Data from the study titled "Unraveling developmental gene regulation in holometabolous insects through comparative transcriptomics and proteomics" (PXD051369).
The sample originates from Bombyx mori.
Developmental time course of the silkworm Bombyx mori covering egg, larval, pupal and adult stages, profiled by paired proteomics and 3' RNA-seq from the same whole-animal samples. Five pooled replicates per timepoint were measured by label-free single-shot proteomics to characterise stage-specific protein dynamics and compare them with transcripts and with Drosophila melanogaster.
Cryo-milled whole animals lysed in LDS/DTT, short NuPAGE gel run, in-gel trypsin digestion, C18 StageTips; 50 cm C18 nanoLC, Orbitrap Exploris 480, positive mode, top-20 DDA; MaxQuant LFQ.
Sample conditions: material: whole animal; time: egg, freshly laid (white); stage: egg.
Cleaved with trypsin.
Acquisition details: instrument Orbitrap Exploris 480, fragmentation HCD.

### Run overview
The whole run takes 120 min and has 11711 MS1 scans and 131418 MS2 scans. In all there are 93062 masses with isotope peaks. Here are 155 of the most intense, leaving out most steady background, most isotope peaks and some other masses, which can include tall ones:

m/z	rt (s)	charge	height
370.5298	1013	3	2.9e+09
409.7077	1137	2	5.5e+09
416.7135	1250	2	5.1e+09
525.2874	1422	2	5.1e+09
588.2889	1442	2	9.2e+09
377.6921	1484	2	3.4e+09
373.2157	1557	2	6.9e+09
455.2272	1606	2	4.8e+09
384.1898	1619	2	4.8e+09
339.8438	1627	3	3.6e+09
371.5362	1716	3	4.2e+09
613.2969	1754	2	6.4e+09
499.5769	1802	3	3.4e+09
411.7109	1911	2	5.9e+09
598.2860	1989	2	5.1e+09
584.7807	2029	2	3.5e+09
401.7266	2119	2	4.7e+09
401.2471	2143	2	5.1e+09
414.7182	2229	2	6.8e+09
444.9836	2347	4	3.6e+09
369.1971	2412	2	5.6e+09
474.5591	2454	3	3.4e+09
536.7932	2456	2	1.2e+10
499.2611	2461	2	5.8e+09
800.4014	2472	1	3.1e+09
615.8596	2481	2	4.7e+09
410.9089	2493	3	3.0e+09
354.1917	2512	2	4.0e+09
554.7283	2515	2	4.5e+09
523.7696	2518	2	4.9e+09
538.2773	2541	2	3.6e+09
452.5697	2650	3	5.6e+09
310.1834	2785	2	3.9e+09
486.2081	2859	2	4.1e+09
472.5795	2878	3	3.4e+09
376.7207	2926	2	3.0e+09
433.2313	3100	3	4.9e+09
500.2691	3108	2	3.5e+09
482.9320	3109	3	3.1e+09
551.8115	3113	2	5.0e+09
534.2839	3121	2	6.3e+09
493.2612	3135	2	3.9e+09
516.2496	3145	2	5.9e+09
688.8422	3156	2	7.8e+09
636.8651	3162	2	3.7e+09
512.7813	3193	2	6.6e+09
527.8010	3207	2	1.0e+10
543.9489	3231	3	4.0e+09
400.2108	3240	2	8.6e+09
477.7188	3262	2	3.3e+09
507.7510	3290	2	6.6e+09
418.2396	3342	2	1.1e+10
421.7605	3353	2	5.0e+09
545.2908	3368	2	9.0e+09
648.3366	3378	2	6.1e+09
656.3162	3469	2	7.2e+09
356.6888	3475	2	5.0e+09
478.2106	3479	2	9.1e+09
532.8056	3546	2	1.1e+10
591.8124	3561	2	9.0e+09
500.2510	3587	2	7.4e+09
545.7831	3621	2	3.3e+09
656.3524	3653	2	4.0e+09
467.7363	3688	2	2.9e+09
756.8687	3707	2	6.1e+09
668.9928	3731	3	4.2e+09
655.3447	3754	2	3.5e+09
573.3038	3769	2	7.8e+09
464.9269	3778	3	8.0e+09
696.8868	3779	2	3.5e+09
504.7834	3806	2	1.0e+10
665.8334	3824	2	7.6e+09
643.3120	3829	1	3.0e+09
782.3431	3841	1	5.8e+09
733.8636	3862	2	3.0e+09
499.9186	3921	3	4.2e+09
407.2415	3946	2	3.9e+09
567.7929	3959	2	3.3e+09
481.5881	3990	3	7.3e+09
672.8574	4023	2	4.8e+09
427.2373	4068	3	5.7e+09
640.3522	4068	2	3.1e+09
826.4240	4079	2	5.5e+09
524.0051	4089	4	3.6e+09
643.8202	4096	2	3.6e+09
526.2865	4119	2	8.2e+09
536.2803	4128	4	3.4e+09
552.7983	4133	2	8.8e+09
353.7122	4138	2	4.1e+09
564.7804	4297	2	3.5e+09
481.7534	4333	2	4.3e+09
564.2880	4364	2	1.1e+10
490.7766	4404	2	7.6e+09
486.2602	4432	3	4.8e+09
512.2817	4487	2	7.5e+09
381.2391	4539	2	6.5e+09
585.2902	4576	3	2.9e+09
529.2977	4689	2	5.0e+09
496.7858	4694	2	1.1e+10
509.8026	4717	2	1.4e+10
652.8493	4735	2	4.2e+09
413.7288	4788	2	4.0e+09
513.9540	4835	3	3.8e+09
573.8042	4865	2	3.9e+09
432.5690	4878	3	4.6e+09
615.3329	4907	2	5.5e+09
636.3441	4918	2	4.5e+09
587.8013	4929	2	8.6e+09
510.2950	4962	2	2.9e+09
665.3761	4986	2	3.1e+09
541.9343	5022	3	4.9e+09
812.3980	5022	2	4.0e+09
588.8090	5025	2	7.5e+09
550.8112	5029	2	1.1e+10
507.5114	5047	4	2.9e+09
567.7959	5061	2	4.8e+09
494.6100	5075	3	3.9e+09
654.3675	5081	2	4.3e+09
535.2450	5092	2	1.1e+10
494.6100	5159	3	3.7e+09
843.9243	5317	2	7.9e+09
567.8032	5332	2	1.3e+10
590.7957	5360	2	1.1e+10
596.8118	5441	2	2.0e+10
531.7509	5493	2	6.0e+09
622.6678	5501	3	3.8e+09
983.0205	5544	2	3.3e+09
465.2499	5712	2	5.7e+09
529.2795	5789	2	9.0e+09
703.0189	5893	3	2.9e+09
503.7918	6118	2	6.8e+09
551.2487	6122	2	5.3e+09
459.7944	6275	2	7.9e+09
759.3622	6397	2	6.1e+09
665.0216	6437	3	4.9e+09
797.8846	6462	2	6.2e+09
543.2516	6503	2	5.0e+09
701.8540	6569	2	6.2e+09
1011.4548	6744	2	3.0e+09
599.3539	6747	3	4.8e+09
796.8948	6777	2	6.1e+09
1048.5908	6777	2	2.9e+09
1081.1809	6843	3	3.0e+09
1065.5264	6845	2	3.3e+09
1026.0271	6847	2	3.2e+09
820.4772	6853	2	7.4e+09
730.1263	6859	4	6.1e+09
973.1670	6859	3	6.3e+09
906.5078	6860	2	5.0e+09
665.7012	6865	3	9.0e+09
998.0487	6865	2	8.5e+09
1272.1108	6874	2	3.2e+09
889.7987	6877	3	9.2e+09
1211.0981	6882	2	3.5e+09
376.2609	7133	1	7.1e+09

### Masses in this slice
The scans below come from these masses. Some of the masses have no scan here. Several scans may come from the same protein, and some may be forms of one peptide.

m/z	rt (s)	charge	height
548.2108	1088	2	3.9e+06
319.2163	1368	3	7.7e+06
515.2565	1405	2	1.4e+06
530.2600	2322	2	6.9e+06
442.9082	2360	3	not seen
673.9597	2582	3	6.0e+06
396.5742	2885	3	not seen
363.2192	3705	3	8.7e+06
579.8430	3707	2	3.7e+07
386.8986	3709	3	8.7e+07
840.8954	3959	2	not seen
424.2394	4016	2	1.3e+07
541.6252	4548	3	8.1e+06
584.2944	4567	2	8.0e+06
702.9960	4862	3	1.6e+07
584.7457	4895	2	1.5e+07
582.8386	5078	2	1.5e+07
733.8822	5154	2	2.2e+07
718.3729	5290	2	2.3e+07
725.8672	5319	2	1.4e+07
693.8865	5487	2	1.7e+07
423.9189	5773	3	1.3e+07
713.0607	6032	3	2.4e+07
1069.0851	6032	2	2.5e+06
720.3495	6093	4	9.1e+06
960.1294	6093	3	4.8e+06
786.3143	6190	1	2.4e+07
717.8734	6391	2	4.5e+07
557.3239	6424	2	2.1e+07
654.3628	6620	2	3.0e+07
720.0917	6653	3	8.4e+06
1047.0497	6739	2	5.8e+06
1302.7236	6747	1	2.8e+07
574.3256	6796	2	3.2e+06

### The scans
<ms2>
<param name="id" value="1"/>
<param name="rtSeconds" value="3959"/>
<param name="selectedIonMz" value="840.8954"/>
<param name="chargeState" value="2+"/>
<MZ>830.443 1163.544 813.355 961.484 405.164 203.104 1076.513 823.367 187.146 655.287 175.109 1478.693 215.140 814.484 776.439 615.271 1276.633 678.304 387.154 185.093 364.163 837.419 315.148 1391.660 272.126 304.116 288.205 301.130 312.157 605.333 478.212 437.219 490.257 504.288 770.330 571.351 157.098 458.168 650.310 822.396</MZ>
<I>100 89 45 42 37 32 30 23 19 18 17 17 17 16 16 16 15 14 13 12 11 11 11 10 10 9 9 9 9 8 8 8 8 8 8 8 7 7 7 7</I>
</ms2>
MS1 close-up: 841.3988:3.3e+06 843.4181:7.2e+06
Fragment matches:
ion	m/z
y2 +LR	288.205
y5 +TSE	605.333
y7 +PQ	830.443
y8 +M	961.484
y9 +D	1076.513
y10 +S	1163.544
y11 +I	1276.633
y12 +D	1391.660
y13 +S	1478.693
b2 +TT	203.104
b4 +SD	405.164
b2-H2O	185.093
b3-H2O	272.126
b4-H2O	387.154
a2	175.109
int TSD	304.116
Peptide matches:
  TTSDISDMPQTSELR (confident)
Source protein: Neprilysin-2 (692506, A0A8R2C805)

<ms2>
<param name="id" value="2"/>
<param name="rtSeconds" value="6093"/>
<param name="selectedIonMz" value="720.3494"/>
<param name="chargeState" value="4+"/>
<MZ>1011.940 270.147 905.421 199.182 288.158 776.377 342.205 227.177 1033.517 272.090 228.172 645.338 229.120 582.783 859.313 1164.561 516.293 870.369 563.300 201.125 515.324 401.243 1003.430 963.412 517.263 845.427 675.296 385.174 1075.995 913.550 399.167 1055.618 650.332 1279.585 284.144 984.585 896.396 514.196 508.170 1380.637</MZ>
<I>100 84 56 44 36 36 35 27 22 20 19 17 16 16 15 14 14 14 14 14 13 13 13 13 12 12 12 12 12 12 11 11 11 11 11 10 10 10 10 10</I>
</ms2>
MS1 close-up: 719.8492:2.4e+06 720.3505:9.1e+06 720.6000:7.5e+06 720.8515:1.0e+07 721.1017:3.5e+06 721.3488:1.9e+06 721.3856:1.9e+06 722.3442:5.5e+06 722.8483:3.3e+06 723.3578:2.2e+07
Fragment matches:
ion	m/z
y4	516.293
y5 +E	645.338
y6 +M	776.377
y7 +E	905.421
y8 +K	1033.517
y8^2	517.263
y9 +M	1164.561
y9^2	582.783
y10 +D	1279.585
y11 +T	1380.637
y14^2 +DDE	870.369
y15^2 +W	963.412
y16^2 +P	1011.940
y17^2 +K	1075.995
b3 +SSI	288.158
b4 +L	401.243
y16-NH3^2	1003.430
b3-H2O	270.147
int IL-CO	199.182
int SI	201.125
int IL	227.177
int VK	228.172
int LD	229.120
int PW	284.144
int LLD	342.205
int PWD	399.167
int PWDD	514.196
Peptide matches:
  SSILLDVKPWDDETDMKEMENQVR (confident)
Source protein: Elongation factor 1-beta' (P29522)

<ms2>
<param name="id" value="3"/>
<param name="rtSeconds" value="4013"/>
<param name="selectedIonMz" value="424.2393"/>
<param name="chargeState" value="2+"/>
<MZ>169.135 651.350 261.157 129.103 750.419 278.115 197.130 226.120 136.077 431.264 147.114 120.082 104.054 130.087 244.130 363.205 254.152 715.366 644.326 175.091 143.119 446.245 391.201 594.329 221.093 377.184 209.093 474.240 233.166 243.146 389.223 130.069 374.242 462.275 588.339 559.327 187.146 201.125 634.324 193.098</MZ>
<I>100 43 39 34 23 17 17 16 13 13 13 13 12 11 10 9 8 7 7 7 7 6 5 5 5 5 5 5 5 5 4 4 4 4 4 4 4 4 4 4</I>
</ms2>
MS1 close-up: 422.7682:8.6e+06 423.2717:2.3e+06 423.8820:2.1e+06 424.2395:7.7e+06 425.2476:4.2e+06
Fragment matches:
ion	m/z
y1 +K	147.114
y2 +N	261.157
y3 +I	374.242
y4 +G	431.264
y5 +Y	594.329
y6 +G	651.350
y7 +V	750.419
b2 +PV	197.130
b3 +G	254.152
b5 +YG	474.240
y1-H2O	129.103
y1-NH3	130.087
y2-H2O	243.146
y2-NH3	244.130
y6-NH3	634.324
a2	169.135
a5	446.245
int GY-CO	193.098
int GY	221.093
int GYG	278.115
int VGYG	377.184
int GYGI	391.201
immonium Y	136.077
Peptide matches:
  PVGYGINK (confident)
Source protein: Elongation factor 1-beta' (P29522)

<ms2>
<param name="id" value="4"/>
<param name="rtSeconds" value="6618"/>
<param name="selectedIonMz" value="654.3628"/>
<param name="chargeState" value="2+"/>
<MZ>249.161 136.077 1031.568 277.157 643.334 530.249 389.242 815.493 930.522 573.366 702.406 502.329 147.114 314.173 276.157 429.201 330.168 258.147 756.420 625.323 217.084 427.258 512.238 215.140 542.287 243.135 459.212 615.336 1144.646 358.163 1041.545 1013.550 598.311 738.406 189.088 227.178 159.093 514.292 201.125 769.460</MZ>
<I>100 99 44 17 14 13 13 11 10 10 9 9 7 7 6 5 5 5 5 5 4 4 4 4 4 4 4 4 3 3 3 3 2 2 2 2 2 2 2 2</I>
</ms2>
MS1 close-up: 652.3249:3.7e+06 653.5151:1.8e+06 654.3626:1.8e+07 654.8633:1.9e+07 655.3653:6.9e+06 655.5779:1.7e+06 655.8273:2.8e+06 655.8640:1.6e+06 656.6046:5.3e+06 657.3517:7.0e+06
Fragment matches:
ion	m/z
y1 +K	147.114
y2 +E	276.157
y3 +L	389.242
y4 +L	502.329
y5 +A	573.366
y6 +E	702.406
y7 +L	815.493
y8 +D	930.522
y9 +T	1031.568
y10 +I	1144.646
b2 +YI	277.157
y2-H2O	258.147
y9-H2O	1013.550
a2	249.161
int TD-CO	189.088
int IT	215.140
int TD	217.084
int LL	227.178
int LE	243.135
int LEA	314.173
int ITD	330.168
int DLE	358.163
int LEAL	427.258
int DLEA	429.201
int TDLE	459.212
immonium Y	136.077
Peptide matches:
  YITDLEALLEK (confident)
Source protein: Neprilysin-2 (692506, A0A8R2C805)

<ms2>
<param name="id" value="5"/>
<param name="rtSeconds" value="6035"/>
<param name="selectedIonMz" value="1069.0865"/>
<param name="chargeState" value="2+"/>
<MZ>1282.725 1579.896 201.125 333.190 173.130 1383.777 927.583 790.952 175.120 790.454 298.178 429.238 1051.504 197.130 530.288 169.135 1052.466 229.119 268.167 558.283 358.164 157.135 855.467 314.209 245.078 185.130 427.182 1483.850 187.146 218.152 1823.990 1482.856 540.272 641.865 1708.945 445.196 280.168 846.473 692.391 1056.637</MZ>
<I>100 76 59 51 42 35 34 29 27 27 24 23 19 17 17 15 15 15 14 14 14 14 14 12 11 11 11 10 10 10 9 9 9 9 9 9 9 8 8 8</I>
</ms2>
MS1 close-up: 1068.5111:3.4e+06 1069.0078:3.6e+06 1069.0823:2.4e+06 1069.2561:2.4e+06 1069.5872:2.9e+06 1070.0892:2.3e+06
Fragment matches:
ion	m/z
y2 +AK	218.152
y8	927.583
y9 +E	1056.637
y11 +PE	1282.725
y11^2	641.865
y12 +T	1383.777
y12^2	692.391
y13 +V	1482.856
y14 +P	1579.896
y14^2	790.454
y15 +E	1708.945
y16 +D	1823.990
b2 +SL	201.125
b3 +L	314.209
b4 +D	429.238
b5 +E	558.283
y15-NH3^2	846.473
b5-H2O	540.272
a2	173.130
a5	530.288
int LA-CO	157.135
int PV-CO	169.135
int LA	185.130
int PV	197.130
int LD	229.119
int DE	245.078
int PVT-H2O	280.168
int PVT	298.178
int LDE	358.164
y14^2+i	790.952
y13+i	1483.850
Peptide matches:
  SLLDEPVTPEEPRPFVLAK (confident)
Source protein: Neprilysin-2 (692506, A0A8R2C805)

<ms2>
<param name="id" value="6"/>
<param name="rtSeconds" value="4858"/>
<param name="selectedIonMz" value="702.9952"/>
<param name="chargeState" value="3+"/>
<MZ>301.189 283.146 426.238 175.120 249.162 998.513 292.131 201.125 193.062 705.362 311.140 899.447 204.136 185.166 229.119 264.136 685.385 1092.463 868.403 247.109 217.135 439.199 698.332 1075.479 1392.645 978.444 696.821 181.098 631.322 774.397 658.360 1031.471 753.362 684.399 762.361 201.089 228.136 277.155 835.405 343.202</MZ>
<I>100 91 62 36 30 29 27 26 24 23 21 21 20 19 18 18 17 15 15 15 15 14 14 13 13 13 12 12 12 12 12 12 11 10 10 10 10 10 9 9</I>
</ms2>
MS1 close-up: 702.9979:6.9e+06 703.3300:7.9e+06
Fragment matches:
ion	m/z
y1 +R	175.120
y5	631.322
y6 +M	762.361
y8 +SE	978.444
y9 +P	1075.479
b9	868.403
b10 +Y	1031.471
Peptide matches:
  ADAMASHIAYPSEMLDNNR isolated at M+1 (likely)
Source protein: Neprilysin-2 (692506, A0A8R2C805), if the peptide is right

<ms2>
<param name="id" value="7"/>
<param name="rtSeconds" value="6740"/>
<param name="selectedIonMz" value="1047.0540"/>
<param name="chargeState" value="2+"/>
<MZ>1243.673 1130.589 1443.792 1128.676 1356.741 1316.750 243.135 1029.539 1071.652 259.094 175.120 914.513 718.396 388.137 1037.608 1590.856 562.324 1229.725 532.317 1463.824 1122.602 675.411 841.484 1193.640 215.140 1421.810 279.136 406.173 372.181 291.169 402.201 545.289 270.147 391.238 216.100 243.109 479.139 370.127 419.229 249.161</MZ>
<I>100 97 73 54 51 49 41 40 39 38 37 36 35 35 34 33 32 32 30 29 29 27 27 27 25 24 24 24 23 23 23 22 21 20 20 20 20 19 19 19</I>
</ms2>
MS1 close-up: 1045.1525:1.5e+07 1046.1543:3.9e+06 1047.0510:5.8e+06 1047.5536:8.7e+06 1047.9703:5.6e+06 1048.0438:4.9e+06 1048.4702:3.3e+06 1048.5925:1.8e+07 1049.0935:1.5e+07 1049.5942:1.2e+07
Fragment matches:
ion	m/z
y1 +R	175.120
y7	914.513
y8 +D	1029.539
y9 +T	1130.589
y10 +I	1243.673
y12 +SI	1443.792
y13 +F	1590.856
b4	402.201
b3-H2O	270.147
Peptide matches:
  TSVNTFSIITDQLQEQIR (confident)
Source protein: Neprilysin-2 (692506, A0A8R2C805)

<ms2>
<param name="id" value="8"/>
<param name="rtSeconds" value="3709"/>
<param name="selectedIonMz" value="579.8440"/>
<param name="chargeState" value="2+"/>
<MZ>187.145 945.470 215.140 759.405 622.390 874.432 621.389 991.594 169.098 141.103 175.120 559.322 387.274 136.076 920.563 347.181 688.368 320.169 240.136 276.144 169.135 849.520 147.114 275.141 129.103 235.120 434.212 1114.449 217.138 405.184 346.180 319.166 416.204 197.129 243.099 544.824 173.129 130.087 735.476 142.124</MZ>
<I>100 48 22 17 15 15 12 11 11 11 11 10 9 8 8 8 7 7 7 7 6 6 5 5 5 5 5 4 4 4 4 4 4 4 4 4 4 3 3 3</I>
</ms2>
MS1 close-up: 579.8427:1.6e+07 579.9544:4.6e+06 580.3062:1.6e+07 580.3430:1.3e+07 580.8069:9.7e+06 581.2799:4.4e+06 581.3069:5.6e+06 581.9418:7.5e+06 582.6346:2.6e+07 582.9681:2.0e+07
Fragment matches:
ion	m/z
y1 +R	175.120
y3 +VL	387.274
y5 +PH	621.389
b2 +AP	169.098
b3 +A	240.136
a2	141.103
Peptide matches:
  APAANLPHVLR (probable)
Source protein: Elongation factor 1-beta' (P29522)
Further peaks fit a co-eluting peptide: TIADAEGDVLR [z=2] - b2 215.140, y5 559.322, y6 688.368, y7 759.405, y8 874.432, y9 945.470

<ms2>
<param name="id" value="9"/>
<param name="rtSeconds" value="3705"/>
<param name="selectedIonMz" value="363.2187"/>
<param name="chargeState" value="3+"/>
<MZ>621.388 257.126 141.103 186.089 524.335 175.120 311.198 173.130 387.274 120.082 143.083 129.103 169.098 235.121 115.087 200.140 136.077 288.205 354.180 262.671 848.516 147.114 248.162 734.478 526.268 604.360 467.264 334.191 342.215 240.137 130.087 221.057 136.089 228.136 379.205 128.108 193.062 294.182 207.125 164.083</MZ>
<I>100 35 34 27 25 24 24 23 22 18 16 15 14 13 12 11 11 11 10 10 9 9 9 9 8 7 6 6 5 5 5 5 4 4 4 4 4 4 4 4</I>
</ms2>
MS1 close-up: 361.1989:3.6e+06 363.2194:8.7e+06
Relative to scan 8, the neutral mass is about 71.04 Da lighter. The two peak together, so the shorter may have broken off the longer in the ion source. Recurring here: that scan's y1, y3 and y5. Moved by the same mass: that scan's b3 to 169.098 (b2 here).
Fragment matches:
ion	m/z
y1 +R	175.120
y2 +L	288.205
y3 +V	387.274
y4 +H	524.335
y4^2	262.671
y5 +P	621.388
y5^2	311.198
y6 +L	734.478
y7 +N	848.516
b2 +PA	169.098
b3 +A	240.137
b4 +N	354.180
b5 +L	467.264
y5-NH3	604.360
a2	141.103
int AA-CO	115.087
int AA	143.083
int AN	186.089
int NL-CO	200.140
int PH-CO	207.125
int NL	228.136
int PH	235.121
int AAN	257.126
int PHV	334.191
Peptide matches:
  PAANLPHVLR (confident)
Source protein: Elongation factor 1-beta' (P29522)

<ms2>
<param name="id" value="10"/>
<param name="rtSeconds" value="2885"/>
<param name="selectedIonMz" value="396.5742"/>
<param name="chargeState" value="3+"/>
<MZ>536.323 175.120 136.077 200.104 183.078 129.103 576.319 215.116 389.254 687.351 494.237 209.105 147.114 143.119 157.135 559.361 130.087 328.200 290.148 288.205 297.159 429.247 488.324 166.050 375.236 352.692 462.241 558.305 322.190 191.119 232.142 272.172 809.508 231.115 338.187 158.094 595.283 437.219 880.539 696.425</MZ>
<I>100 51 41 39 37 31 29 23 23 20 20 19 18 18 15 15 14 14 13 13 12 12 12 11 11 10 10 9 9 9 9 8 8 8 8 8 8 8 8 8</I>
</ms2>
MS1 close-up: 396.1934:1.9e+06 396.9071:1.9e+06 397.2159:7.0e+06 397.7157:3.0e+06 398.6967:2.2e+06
Fragment matches:
ion	m/z
y1 +R	175.120
y2 +I	288.205
y3 +S	375.236
y4 +L	488.324
y5 +A	559.361
y6 +H	696.425
y7 +L	809.508
y8 +A	880.539
y1-NH3	158.094
a2	143.119
int HAL	322.190
Peptide matches:
  VAHALHALSIR (confident)
Source protein: SAM domain-containing protein (A0A8R2C6Q3)

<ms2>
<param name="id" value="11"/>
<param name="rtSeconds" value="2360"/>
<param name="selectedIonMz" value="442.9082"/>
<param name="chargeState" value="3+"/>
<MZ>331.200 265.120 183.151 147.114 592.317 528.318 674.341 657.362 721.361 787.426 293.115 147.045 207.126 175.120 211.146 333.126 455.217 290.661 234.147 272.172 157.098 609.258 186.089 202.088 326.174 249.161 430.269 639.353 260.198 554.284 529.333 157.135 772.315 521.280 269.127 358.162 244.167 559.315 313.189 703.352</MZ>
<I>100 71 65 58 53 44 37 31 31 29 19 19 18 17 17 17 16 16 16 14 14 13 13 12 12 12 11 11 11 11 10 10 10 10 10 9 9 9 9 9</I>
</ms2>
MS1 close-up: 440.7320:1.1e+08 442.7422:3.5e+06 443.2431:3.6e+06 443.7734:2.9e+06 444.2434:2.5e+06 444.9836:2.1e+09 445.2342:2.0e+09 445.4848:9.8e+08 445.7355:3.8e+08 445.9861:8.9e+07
Fragment matches:
ion	m/z
y1 +K	147.114
b2 +GV	157.098
y5-H2O	559.315
Peptide matches:
  GVLANASHSTIEK (possible)
Source protein: SAM domain-containing protein (A0A8R2C6Q3), if the peptide is right

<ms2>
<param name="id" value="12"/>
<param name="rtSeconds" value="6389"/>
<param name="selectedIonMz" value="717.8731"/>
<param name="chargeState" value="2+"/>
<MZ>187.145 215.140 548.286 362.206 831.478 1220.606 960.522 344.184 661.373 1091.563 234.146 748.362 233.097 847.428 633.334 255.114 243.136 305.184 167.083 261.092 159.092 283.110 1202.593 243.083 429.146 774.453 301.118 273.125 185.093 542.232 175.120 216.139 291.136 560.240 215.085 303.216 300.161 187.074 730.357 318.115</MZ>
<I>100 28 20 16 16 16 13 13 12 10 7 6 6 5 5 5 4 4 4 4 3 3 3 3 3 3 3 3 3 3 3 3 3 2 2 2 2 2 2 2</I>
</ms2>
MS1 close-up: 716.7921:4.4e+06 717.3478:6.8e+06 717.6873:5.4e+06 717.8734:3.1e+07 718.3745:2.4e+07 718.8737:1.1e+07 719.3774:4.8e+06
Fragment matches:
ion	m/z
y2 +SK	234.146
y3 +A	305.184
y4 +G	362.206
y5 +W	548.286
y6 +L	661.373
y7 +L	774.453
y8 +G	831.478
y9 +E	960.522
y10 +M	1091.563
y11 +E	1220.606
b2 +TI	215.140
b3 +E	344.184
y11-H2O	1202.593
a2	187.145
int EG	187.074
int EM-CO	233.097
int EM-H2O	243.083
int IE	243.136
int EM	261.092
int MEG	318.115
immonium W	159.092
Peptide matches:
  TIEMEGLLWGASK (confident)
Source protein: Elongation factor 1-beta' (P29522)

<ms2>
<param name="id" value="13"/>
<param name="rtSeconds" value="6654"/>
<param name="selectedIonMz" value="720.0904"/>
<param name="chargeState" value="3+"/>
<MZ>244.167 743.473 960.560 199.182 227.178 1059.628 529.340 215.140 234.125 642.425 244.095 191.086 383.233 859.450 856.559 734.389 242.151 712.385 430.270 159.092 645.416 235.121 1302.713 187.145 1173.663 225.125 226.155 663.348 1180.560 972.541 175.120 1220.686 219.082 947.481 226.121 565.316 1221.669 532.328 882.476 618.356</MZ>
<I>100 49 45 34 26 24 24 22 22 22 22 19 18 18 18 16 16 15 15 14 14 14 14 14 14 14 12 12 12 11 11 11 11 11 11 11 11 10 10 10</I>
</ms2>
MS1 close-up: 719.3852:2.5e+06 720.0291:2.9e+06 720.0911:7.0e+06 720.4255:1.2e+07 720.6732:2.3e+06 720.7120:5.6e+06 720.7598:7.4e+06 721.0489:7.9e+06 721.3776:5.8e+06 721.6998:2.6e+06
Fragment matches:
ion	m/z
y2 +PK	244.167
y4 +SV	430.270
y5 +V	529.340
y6 +I	642.425
y7 +T	743.473
y8 +L	856.559
b2 +LL	227.178
b5 +APH	532.328
b6 +I	645.416
b9 +TVD	960.560
b10 +V	1059.628
b11 +N	1173.663
b12 +E	1302.713
y2-H2O	226.155
a2	199.182
int IT-CO	187.145
int IT	215.140
int PH	235.121
int NE	244.095
int VSVP	383.233
int PHITVD	663.348
Peptide matches:
  LLAPHITVDVNELTIVSVPK (confident)
Source protein: Neprilysin-2 (692506, A0A8R2C805)

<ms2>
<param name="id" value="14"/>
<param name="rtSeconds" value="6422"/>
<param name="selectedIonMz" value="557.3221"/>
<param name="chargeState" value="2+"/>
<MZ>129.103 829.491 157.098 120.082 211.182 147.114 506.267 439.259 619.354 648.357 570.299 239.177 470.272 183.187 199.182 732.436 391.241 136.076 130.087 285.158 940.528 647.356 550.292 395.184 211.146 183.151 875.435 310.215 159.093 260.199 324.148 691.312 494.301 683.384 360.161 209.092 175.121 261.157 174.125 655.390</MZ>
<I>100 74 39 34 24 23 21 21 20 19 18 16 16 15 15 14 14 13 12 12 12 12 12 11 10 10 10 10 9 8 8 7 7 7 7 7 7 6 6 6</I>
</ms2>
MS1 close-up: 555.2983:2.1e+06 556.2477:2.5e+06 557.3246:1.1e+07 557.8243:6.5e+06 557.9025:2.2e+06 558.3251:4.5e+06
Fragment matches:
ion	m/z
y1 +K	147.114
y2 +L	260.199
y3 +M	391.241
y4 +D	506.267
y5 +L	619.354
y6 +L	732.436
y7 +P	829.491
b2 +GV	157.098
b3 +Q	285.158
y1-NH3	130.087
y8-NH3	940.528
y8-H2O^2	470.272
a2	129.103
int PL-CO	183.151
int PL	211.146
int LDM	360.161
int PLLD	439.259
int PLLDM	570.299
int PLLDML	683.384
Peptide matches:
  GVQPLLDMLK (confident)
Source protein: Neprilysin-2 (692506, A0A8R2C805)

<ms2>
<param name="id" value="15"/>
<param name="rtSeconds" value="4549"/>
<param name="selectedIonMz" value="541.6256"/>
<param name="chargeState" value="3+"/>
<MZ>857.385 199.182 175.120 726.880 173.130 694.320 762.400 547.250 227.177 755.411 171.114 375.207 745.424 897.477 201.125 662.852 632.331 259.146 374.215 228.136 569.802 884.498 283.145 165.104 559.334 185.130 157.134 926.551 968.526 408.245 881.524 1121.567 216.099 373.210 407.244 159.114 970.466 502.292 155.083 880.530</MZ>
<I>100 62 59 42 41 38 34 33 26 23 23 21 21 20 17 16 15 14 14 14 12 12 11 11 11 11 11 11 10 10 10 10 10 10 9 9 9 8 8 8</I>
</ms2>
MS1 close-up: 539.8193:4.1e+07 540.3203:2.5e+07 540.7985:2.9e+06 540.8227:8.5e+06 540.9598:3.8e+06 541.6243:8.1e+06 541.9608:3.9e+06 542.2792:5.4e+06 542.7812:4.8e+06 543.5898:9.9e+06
Fragment matches:
ion	m/z
y1 +R	175.120
y4 +DLR	559.334
y9^2	569.802
y11^2 +SV	662.852
y13^2 +GA	726.880
y14^2 +A	762.400
b2 +VA	171.114
b3 +G	228.136
y9-NH3	1121.567
int GAS	216.099
Peptide matches:
  VAGASVSYLTDDLRR (confident)
Source protein: Neprilysin-2 (692506, A0A8R2C805)

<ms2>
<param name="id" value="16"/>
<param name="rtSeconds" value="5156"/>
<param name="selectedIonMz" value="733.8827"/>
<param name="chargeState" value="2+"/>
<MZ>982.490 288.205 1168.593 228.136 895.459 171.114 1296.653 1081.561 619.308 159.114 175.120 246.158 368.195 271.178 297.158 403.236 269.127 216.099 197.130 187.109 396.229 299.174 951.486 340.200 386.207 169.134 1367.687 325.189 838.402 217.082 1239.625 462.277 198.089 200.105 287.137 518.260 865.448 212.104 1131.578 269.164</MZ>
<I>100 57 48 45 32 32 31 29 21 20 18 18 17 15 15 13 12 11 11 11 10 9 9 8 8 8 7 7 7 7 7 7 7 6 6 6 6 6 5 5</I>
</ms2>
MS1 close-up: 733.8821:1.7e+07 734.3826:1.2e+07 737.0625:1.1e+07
Against scan 15, this peptide measures about 156.10 Da lighter. The peaks in common include scan 15's b2, b3 and y1. Moved by the same mass: scan 15's y4 to 403.236 (y3 here).
Fragment matches:
ion	m/z
y1 +R	175.120
y2 +L	288.205
y3 +D	403.236
y4 +D	518.260
y5 +T	619.308
y7 +YL	895.459
y8 +S	982.490
y9 +V	1081.561
y10 +S	1168.593
y11 +A	1239.625
y12 +G	1296.653
y13 +A	1367.687
b2 +VA	171.114
b3 +G	228.136
b4 +A	299.174
b5 +S	386.207
y2-NH3	271.178
b5-H2O	368.195
int SV-CO	159.114
int SV	187.109
int GAS-H2O	198.089
int AGA	200.105
int GAS	216.099
int TD	217.082
int AGAS	287.137
Peptide matches:
  VAGASVSYLTDDLR (confident)
Source protein: Neprilysin-2 (692506, A0A8R2C805)

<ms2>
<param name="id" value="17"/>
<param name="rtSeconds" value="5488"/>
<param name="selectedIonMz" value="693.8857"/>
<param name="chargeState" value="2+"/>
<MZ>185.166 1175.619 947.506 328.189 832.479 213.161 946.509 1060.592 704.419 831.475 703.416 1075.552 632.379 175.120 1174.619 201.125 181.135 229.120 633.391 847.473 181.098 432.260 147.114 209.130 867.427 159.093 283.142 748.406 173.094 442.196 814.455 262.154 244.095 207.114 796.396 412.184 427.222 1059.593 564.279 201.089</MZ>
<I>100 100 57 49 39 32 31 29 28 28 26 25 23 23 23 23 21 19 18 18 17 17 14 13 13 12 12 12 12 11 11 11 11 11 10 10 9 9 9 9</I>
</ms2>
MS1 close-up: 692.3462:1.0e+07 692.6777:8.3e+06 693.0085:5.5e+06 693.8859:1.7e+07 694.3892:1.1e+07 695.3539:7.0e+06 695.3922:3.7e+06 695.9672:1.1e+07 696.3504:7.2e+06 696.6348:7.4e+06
Fragment matches:
ion	m/z
y1 +R	175.120
y2 +S	262.154
y4 +GL	432.260
y6 +SL	632.379
y7 +A	703.416
y8 +Q	831.475
y9 +D	946.509
y10 +L	1059.593
y11 +D	1174.619
b2 +VI	213.161
b3 +D	328.189
y8-NH3	814.455
a2	185.166
int SL	201.125
int ID	229.120
int DQ	244.095
Peptide matches:
  VIDLDQASLGLSR (confident)
Source protein: Neprilysin-2 (692506, A0A8R2C805)

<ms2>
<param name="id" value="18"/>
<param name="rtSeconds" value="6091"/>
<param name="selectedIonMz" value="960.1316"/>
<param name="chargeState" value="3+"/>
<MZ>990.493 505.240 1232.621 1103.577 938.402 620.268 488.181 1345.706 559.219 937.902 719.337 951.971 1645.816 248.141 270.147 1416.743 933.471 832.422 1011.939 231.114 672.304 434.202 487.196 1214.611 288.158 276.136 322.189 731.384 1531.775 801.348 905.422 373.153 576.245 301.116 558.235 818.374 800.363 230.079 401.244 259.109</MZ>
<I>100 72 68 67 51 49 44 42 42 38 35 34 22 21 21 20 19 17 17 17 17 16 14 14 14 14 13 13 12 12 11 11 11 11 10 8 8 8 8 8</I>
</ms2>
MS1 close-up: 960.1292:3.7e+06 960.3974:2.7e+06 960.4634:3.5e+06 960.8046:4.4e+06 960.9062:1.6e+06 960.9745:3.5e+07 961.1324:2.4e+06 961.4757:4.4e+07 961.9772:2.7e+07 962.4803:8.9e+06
The same neutral mass as scan 2, in a different charge state and at about the same time. Recurring here: that scan's b3, b4, y7 and y16^2.
Fragment matches:
ion	m/z
y7	905.422
y16^2	1011.939
b3 +SSI	288.158
b4 +L	401.244
b3-H2O	270.147
Peptide matches:
  SSILLDVKPWDDETDMKEMENQVR (possible)
Source protein: Elongation factor 1-beta' (P29522), if the peptide is right

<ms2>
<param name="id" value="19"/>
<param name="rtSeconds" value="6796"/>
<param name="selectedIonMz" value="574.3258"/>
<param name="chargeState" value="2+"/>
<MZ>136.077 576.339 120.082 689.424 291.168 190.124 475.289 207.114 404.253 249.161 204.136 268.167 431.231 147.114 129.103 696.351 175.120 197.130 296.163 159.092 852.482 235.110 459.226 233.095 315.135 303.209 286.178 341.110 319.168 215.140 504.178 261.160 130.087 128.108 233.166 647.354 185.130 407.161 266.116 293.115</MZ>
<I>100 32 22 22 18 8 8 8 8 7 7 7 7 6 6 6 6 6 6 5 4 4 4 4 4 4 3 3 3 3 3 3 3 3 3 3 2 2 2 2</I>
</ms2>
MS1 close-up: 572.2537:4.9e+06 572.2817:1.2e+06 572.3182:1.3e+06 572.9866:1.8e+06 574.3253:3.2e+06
Fragment matches:
ion	m/z
y1 +K	147.114
y2 +G	204.136
y3 +S	291.168
y4 +L	404.253
y5 +A	475.289
y6 +T	576.339
y7 +I	689.424
y8 +Y	852.482
b3 +[-17.0265]-QLA	296.163
b4 +Y	459.226
y1-H2O	129.103
y1-NH3	130.087
b2-H2O	207.114
a2	197.130
a3	268.167
a4	431.231
int LA	185.130
int IT	215.140
int AY	235.110
int ITA	286.178
immonium Y	136.077
Peptide matches:
  [-17.0265]-QLAYITALSGK (confident)
Source protein: Neprilysin-2 (692506, A0A8R2C805)

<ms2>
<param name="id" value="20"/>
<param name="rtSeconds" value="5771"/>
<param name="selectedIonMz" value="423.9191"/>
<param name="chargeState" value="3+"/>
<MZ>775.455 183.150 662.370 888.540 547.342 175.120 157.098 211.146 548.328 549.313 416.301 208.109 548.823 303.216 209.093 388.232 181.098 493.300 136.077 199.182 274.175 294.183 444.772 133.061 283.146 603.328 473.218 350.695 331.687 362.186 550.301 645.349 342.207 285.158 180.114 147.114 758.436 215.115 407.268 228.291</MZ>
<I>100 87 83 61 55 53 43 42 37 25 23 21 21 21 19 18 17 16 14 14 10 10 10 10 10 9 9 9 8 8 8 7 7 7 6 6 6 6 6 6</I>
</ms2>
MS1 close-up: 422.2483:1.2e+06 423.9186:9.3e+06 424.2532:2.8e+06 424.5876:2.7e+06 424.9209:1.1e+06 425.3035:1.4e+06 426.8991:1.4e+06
Relative to scan 14, the neutral mass is about 156.11 Da heavier. Recurring here: scan 14's b2 and b3. Moved by the same mass: scan 14's y1 to 303.216 (y2 here), y2 to 416.301 (y3 here), y3 to 547.342 (y4 here), y4 to 662.370 (y5 here), y5 to 775.455 (y6 here).
Fragment matches:
ion	m/z
y1 +R	175.120
y2 +K	303.216
y3 +L	416.301
y4 +M	547.342
y4^2	274.175
y5 +D	662.370
y5^2	331.687
y6 +L	775.455
y6^2	388.232
y7 +L	888.540
y7^2	444.772
y8^2 +P	493.300
b2 +GV	157.098
b3 +Q	285.158
y5-NH3	645.349
y9-H2O^2	548.328
int PL-CO	183.150
int PL	211.146
int LLD	342.207
Peptide matches:
  GVQPLLDMLKR (confident)
Source protein: Neprilysin-2 (692506, A0A8R2C805)

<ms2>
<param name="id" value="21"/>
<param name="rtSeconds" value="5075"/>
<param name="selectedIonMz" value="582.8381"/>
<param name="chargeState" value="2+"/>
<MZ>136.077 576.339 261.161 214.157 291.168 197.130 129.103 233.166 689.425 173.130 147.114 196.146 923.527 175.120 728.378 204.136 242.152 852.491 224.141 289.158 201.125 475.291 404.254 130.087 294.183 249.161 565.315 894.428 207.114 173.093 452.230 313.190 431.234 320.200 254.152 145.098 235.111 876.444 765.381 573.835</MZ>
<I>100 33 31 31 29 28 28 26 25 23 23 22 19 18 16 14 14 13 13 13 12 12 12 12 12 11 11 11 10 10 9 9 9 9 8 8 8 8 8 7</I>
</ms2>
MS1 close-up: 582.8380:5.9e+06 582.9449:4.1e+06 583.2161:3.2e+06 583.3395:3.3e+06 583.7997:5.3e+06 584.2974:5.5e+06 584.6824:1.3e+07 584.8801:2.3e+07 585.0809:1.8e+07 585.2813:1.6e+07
Compared with scan 19, the neutral mass is about 17.02 Da heavier. Recurring here: that scan's y1, y2, y3, y4, y5, y6, y7 and y8. Shifted by that mass: scan 19's b3 to 313.190.
Fragment matches:
ion	m/z
y1 +K	147.114
y2 +G	204.136
y3 +S	291.168
y4 +L	404.254
y5 +A	475.291
y6 +T	576.339
y7 +I	689.425
y8 +Y	852.491
y9 +A	923.527
b2 +QL	242.152
b3 +A	313.190
y1-H2O	129.103
y1-NH3	130.087
b2-H2O	224.141
a2	214.157
parent-H2O^2	573.835
int TA-CO	145.098
int TA	173.093
int LS-CO	173.130
int LS	201.125
int AY-CO	207.114
int AY	235.111
immonium Y	136.077
Peptide matches:
  QLAYITALSGK (confident)
Source protein: Neprilysin-2 (692506, A0A8R2C805)

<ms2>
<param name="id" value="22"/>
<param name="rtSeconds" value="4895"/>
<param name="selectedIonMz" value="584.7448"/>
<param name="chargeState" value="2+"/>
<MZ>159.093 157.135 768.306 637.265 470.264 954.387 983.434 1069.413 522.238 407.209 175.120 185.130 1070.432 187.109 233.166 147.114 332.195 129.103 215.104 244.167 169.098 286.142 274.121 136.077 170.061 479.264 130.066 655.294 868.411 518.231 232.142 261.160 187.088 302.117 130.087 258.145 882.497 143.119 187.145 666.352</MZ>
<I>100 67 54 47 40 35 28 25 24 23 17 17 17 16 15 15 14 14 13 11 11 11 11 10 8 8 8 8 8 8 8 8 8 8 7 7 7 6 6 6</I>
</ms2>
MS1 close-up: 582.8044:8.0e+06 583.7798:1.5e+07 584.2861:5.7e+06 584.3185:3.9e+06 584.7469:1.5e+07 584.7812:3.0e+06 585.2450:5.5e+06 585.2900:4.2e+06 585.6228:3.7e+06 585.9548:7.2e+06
Fragment matches:
ion	m/z
y1 +R	175.120
y3 +MT	407.209
y4 +D	522.238
y5 +D	637.265
y6 +M	768.306
y7 +W	954.387
y8 +D	1069.413
b2 +VD	215.104
a2	187.109
int DW-CO	274.121
int DW	302.117
immonium W	159.093
Peptide matches:
  VDWMDDMTR (confident)
Source protein: Neprilysin-2 (692506, A0A8R2C805)
Further peaks fit a co-eluting peptide: DGLALTLSNDVHGNDGR [z=3] - y2 232.142, b3 286.142, b5 470.264, y5 518.231, y6 655.294, y9 983.434

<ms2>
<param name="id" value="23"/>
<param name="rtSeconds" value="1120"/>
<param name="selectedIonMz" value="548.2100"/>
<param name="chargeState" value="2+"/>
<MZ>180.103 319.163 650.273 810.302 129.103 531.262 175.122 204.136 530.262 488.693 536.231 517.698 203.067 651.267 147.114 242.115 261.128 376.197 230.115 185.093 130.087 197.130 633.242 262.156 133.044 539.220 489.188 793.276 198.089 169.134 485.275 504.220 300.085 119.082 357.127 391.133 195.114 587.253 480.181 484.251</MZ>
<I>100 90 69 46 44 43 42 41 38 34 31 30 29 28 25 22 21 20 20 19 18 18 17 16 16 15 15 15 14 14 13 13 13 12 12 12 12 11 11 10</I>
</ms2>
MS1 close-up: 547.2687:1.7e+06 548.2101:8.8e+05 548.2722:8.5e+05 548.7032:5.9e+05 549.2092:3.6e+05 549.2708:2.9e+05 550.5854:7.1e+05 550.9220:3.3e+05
Fragment matches: no assignments
Peptide matches: none found

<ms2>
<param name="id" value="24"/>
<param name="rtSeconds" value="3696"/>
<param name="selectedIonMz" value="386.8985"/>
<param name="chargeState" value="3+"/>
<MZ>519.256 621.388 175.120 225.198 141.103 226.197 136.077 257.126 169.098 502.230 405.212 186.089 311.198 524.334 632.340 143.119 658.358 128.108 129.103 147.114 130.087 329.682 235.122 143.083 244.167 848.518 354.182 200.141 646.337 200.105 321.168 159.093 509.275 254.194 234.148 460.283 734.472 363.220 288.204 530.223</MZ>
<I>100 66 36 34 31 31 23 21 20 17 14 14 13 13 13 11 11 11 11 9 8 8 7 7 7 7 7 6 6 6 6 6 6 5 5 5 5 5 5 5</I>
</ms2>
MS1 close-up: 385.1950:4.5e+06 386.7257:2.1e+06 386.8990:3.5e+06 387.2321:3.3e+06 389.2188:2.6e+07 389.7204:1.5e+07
Same neutral mass as scan 8, in a different charge state and at about the same time. The peaks in common include that scan's b2, y1 and y5.
Fragment matches:
ion	m/z
y1 +R	175.120
y2 +L	288.204
y4 +HV	524.334
y5 +P	621.388
y5^2	311.198
y6 +L	734.472
y7 +N	848.518
y8^2 +A	460.283
y10^3 +PA	363.220
b2 +AP	169.098
a2	141.103
int AAN	257.126
int PAAN	354.182
Peptide matches:
  APAANLPHVLR (confident)
Source protein: Elongation factor 1-beta' (P29522)

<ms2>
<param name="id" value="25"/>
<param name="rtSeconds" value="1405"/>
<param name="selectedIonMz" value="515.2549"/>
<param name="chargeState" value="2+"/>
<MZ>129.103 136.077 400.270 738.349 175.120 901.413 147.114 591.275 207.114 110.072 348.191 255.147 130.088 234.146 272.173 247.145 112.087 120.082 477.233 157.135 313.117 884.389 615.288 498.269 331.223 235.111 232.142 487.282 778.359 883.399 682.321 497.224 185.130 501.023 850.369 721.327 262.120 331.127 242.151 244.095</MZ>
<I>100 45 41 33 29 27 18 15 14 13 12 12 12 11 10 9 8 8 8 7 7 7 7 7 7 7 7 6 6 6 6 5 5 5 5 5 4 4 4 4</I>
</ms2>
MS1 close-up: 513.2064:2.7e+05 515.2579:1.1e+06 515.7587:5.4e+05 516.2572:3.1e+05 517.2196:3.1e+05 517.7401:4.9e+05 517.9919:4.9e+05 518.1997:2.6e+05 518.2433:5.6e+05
Fragment matches:
ion	m/z
y1 +K	147.114
y2 +S	234.146
y3 +N	348.191
y4 +E	477.233
y5 +N	591.275
y6 +F	738.349
y7 +Y	901.413
b5	682.321
b7 +NS	883.399
y1-H2O	129.103
y1-NH3	130.088
y6-NH3	721.327
y7-NH3	884.389
b6-H2O	778.359
int ENS-H2O	313.117
int ENS	331.127
immonium F	120.082
immonium Y	136.077
Peptide matches:
  KYFNENSK (confident)
Source protein: Neprilysin-2 (692506, A0A8R2C805)

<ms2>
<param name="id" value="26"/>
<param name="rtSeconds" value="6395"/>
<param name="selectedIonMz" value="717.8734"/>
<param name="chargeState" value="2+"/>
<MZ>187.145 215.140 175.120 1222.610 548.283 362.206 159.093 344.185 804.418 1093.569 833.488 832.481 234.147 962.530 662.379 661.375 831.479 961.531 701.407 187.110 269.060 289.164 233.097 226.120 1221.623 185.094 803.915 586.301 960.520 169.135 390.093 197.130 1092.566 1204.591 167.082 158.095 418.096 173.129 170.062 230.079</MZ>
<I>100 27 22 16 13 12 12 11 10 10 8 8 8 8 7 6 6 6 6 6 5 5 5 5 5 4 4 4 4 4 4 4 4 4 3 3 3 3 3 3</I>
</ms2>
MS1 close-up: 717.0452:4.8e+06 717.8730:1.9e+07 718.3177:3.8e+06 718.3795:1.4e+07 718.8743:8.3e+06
Same precursor as scan 12 and at about the same time. Shared peaks include that scan's b2, b3, y2, y4, y5, y6, y8 and y9.
Fragment matches:
ion	m/z
y2 +SK	234.147
y4 +GA	362.206
y5 +W	548.283
y6 +L	661.375
y8 +GL	831.479
y9 +E	960.520
b2 +TI	215.140
b3 +E	344.185
b2-H2O	197.130
a2	187.145
immonium W	159.093
Peptide matches:
  TIEMEGLLWGASK (confident)
Source protein: Elongation factor 1-beta' (P29522)

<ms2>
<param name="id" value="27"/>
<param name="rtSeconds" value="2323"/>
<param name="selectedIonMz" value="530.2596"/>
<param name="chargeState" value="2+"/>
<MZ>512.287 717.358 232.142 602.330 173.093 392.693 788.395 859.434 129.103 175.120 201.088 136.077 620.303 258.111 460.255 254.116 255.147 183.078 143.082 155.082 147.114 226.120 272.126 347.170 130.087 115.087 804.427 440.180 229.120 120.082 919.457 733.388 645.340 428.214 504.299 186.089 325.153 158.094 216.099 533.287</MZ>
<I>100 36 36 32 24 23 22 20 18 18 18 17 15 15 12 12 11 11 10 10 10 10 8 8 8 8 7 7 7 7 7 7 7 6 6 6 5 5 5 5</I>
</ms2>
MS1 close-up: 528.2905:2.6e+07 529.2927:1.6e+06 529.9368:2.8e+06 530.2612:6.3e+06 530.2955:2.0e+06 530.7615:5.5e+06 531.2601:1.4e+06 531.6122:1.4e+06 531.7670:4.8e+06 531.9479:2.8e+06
Fragment matches:
ion	m/z
y1 +R	175.120
y2 +G	232.142
y3 +D	347.170
y4 +L	460.255
y6 +AA	602.330
y7 +D	717.358
y8 +A	788.395
y9 +A	859.434
b2 +EA	201.088
b3 +A	272.126
y1-NH3	158.094
b2-H2O	183.078
b3-H2O	254.116
b4-H2O	325.153
b5-H2O	440.180
a2	173.093
int AA-CO	115.087
int AA	143.082
int LD	229.120
int AAD	258.111
Peptide matches:
  EAAADAALDGR (confident)
Source protein: SAM domain-containing protein (A0A8R2C6Q3)

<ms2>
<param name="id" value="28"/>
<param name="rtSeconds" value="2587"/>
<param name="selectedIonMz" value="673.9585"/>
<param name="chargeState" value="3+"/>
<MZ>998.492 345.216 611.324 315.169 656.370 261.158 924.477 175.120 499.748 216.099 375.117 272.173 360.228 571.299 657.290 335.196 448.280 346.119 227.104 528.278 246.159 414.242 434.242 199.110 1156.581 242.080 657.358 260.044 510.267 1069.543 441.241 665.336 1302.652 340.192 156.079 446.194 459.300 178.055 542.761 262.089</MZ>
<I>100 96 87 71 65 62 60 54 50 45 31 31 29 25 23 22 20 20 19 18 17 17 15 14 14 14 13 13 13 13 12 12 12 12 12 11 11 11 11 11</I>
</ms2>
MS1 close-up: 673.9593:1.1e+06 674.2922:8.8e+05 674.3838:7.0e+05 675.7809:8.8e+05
Fragment matches:
ion	m/z
y1 +R	175.120
y4 +TAS	434.242
y5 +H	571.299
y9	998.492
y9^2	499.748
b4	375.117
b3-H2O	242.080
Peptide matches:
  GSDDVETC[+57.0215]SAPGC[+57.0215]IHTASR (probable)
Source protein: Neprilysin-2 (692506, A0A8R2C805)

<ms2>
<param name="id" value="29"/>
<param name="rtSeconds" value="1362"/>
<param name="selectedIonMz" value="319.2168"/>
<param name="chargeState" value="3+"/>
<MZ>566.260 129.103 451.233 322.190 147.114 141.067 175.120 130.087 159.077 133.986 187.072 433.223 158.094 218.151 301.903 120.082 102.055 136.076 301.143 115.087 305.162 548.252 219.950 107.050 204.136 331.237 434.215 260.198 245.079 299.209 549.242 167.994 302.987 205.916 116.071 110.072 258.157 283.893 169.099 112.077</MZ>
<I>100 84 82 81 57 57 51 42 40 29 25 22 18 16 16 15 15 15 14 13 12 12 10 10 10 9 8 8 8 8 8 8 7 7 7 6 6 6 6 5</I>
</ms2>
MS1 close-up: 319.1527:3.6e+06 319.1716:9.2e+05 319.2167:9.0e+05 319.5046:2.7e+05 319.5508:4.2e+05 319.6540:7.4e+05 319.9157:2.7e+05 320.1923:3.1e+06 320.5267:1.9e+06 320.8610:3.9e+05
Fragment matches:
ion	m/z
y1 +K	147.114
y2 +A	218.151
y3 +I	331.237
y1-H2O	129.103
y1-NH3	130.087
Peptide matches:
  SKKPALIAK (probable)
Source protein: Elongation factor 1-beta' (P29522)

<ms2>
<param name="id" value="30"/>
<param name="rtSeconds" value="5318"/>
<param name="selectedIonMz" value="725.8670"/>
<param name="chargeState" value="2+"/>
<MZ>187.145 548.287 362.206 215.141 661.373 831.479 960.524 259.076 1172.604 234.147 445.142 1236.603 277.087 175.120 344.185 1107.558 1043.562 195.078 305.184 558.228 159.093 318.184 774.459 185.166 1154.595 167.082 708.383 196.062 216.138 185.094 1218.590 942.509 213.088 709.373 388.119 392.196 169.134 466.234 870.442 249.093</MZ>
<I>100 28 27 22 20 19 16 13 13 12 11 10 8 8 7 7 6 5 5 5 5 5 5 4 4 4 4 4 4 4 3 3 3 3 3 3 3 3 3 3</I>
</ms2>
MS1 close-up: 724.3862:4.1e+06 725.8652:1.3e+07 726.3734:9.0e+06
Against scan 26, this peptide measures about 15.99 Da heavier. The peaks in common include scan 26's b2, b3, y2, y4, y5, y6, y8 and y9.
Fragment matches:
ion	m/z
y2 +SK	234.147
y3 +A	305.184
y4 +G	362.206
y5 +W	548.287
y6 +L	661.373
y7 +L	774.459
y8 +G	831.479
y9 +E	960.524
y10 +M[+15.9949]	1107.558
y11 +E	1236.603
b2 +TI	215.141
b3 +E	344.185
y2-H2O	216.138
y9-H2O	942.509
y10-CH4SO	1043.562
y11-CH4SO	1172.604
y11-H2O	1218.590
a2	187.145
int EM[+15.9949]-CO	249.093
int EM[+15.9949]-H2O	259.076
int EM[+15.9949]	277.087
immonium W	159.093
Peptide matches:
  TIEM[+15.9949]EGLLWGASK (confident)
Source protein: Elongation factor 1-beta' (P29522)

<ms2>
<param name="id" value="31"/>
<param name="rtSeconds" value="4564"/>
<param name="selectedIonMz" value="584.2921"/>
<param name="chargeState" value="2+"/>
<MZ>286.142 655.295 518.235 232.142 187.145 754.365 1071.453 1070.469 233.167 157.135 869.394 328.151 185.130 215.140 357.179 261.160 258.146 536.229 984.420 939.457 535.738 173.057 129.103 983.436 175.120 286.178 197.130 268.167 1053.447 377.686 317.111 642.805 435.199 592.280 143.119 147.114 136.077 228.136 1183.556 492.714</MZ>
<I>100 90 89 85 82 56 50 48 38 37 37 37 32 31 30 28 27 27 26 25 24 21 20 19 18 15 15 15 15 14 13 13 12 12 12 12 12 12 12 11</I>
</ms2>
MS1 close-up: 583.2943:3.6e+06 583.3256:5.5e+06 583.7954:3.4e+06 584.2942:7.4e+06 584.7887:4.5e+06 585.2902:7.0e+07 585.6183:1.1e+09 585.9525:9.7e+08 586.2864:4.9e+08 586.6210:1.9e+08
Fragment matches:
ion	m/z
y1 +R	175.120
y5	754.365
y5^2	377.686
y6 +N[+0.9840]	869.394
y6^2	435.199
b2 +VQ	228.136
immonium Y	136.077
Peptide matches:
  VQAN[+0.9840]YVMWR (unlikely)
  VQANYVMWR isolated at M+1 (unlikely)
The 1 Da shift has two readings: isotope or deamidation.
Source protein: Neprilysin-2 (692506, A0A8R2C805), if the peptide is right

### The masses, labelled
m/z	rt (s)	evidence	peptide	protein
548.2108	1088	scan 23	unlabelled	-
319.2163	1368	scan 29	SKKPALIAK	Elongation factor 1-beta' (P29522)
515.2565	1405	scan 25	KYFNENSK	Neprilysin-2 (A0A8R2C805)
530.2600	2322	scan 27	EAAADAALDGR	SAM domain-containing protein (A0A8R2C6Q3)
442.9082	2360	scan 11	GVLANASHSTIEK (uncertain)	SAM domain-containing protein (A0A8R2C6Q3), if the peptide is right
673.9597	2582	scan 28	GSDDVETC[+57.0215]SAPGC[+57.0215]IHTASR	Neprilysin-2 (A0A8R2C805)
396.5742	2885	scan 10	VAHALHALSIR	SAM domain-containing protein (A0A8R2C6Q3)
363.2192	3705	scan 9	PAANLPHVLR	Elongation factor 1-beta' (P29522)
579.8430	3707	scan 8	APAANLPHVLR	Elongation factor 1-beta' (P29522)
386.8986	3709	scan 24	APAANLPHVLR	Elongation factor 1-beta' (P29522)
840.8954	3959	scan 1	TTSDISDMPQTSELR	Neprilysin-2 (A0A8R2C805)
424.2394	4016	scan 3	PVGYGINK	Elongation factor 1-beta' (P29522)
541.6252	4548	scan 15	VAGASVSYLTDDLRR	Neprilysin-2 (A0A8R2C805)
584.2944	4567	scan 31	VQAN[+0.9840]YVMWR (only a guess)	Neprilysin-2 (A0A8R2C805), if the peptide is right
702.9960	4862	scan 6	ADAMASHIAYPSEMLDNNR isolated at M+1 (uncertain)	Neprilysin-2 (A0A8R2C805), if the peptide is right
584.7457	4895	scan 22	VDWMDDMTR	Neprilysin-2 (A0A8R2C805)
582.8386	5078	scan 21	QLAYITALSGK	Neprilysin-2 (A0A8R2C805)
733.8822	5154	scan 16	VAGASVSYLTDDLR	Neprilysin-2 (A0A8R2C805)
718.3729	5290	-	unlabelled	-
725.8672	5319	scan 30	TIEM[+15.9949]EGLLWGASK	Elongation factor 1-beta' (P29522)
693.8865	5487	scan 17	VIDLDQASLGLSR	Neprilysin-2 (A0A8R2C805)
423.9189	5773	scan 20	GVQPLLDMLKR	Neprilysin-2 (A0A8R2C805)
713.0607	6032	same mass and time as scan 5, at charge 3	SLLDEPVTPEEPRPFVLAK	Neprilysin-2 (A0A8R2C805)
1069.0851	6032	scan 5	SLLDEPVTPEEPRPFVLAK	Neprilysin-2 (A0A8R2C805)
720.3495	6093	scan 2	SSILLDVKPWDDETDMKEMENQVR	Elongation factor 1-beta' (P29522)
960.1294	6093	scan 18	SSILLDVKPWDDETDMKEMENQVR (uncertain)	Elongation factor 1-beta' (P29522), if the peptide is right
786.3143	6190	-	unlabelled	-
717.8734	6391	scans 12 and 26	TIEMEGLLWGASK	Elongation factor 1-beta' (P29522)
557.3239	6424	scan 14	GVQPLLDMLK	Neprilysin-2 (A0A8R2C805)
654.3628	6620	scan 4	YITDLEALLEK	Neprilysin-2 (A0A8R2C805)
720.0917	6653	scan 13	LLAPHITVDVNELTIVSVPK	Neprilysin-2 (A0A8R2C805)
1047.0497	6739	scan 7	TSVNTFSIITDQLQEQIR	Neprilysin-2 (A0A8R2C805)
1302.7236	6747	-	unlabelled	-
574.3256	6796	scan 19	[-17.0265]-QLAYITALSGK	Neprilysin-2 (A0A8R2C805)

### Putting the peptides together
- Scans 1, 4, 5, 7, 13, 14, 15, 16, 17, 19, 20, 21, 22, 25 and 28: 14 peptides of Neprilysin-2 (692506, A0A8R2C805). These scans cover residues 79-93, 106-124, 158-194, 210-220, 272-284, 372-402, 416-430, 432-442, 471-478 and 499-507 of its 792 residues. Scans 6 and 31 may belong here too.
- Scans 2, 3, 8, 9, 12, 24, 26, 29 and 30: 6 peptides of Elongation factor 1-beta' (P29522). These scans cover residues 44-54, 128-173 and 176-183 of its 222 residues. Scan 18 may belong here too.
- Scans 10 and 27: 2 peptides of SAM domain-containing protein (A0A8R2C6Q3). These scans cover residues 624-634 and 650-660 of its 860 residues. Scan 11 may belong here too.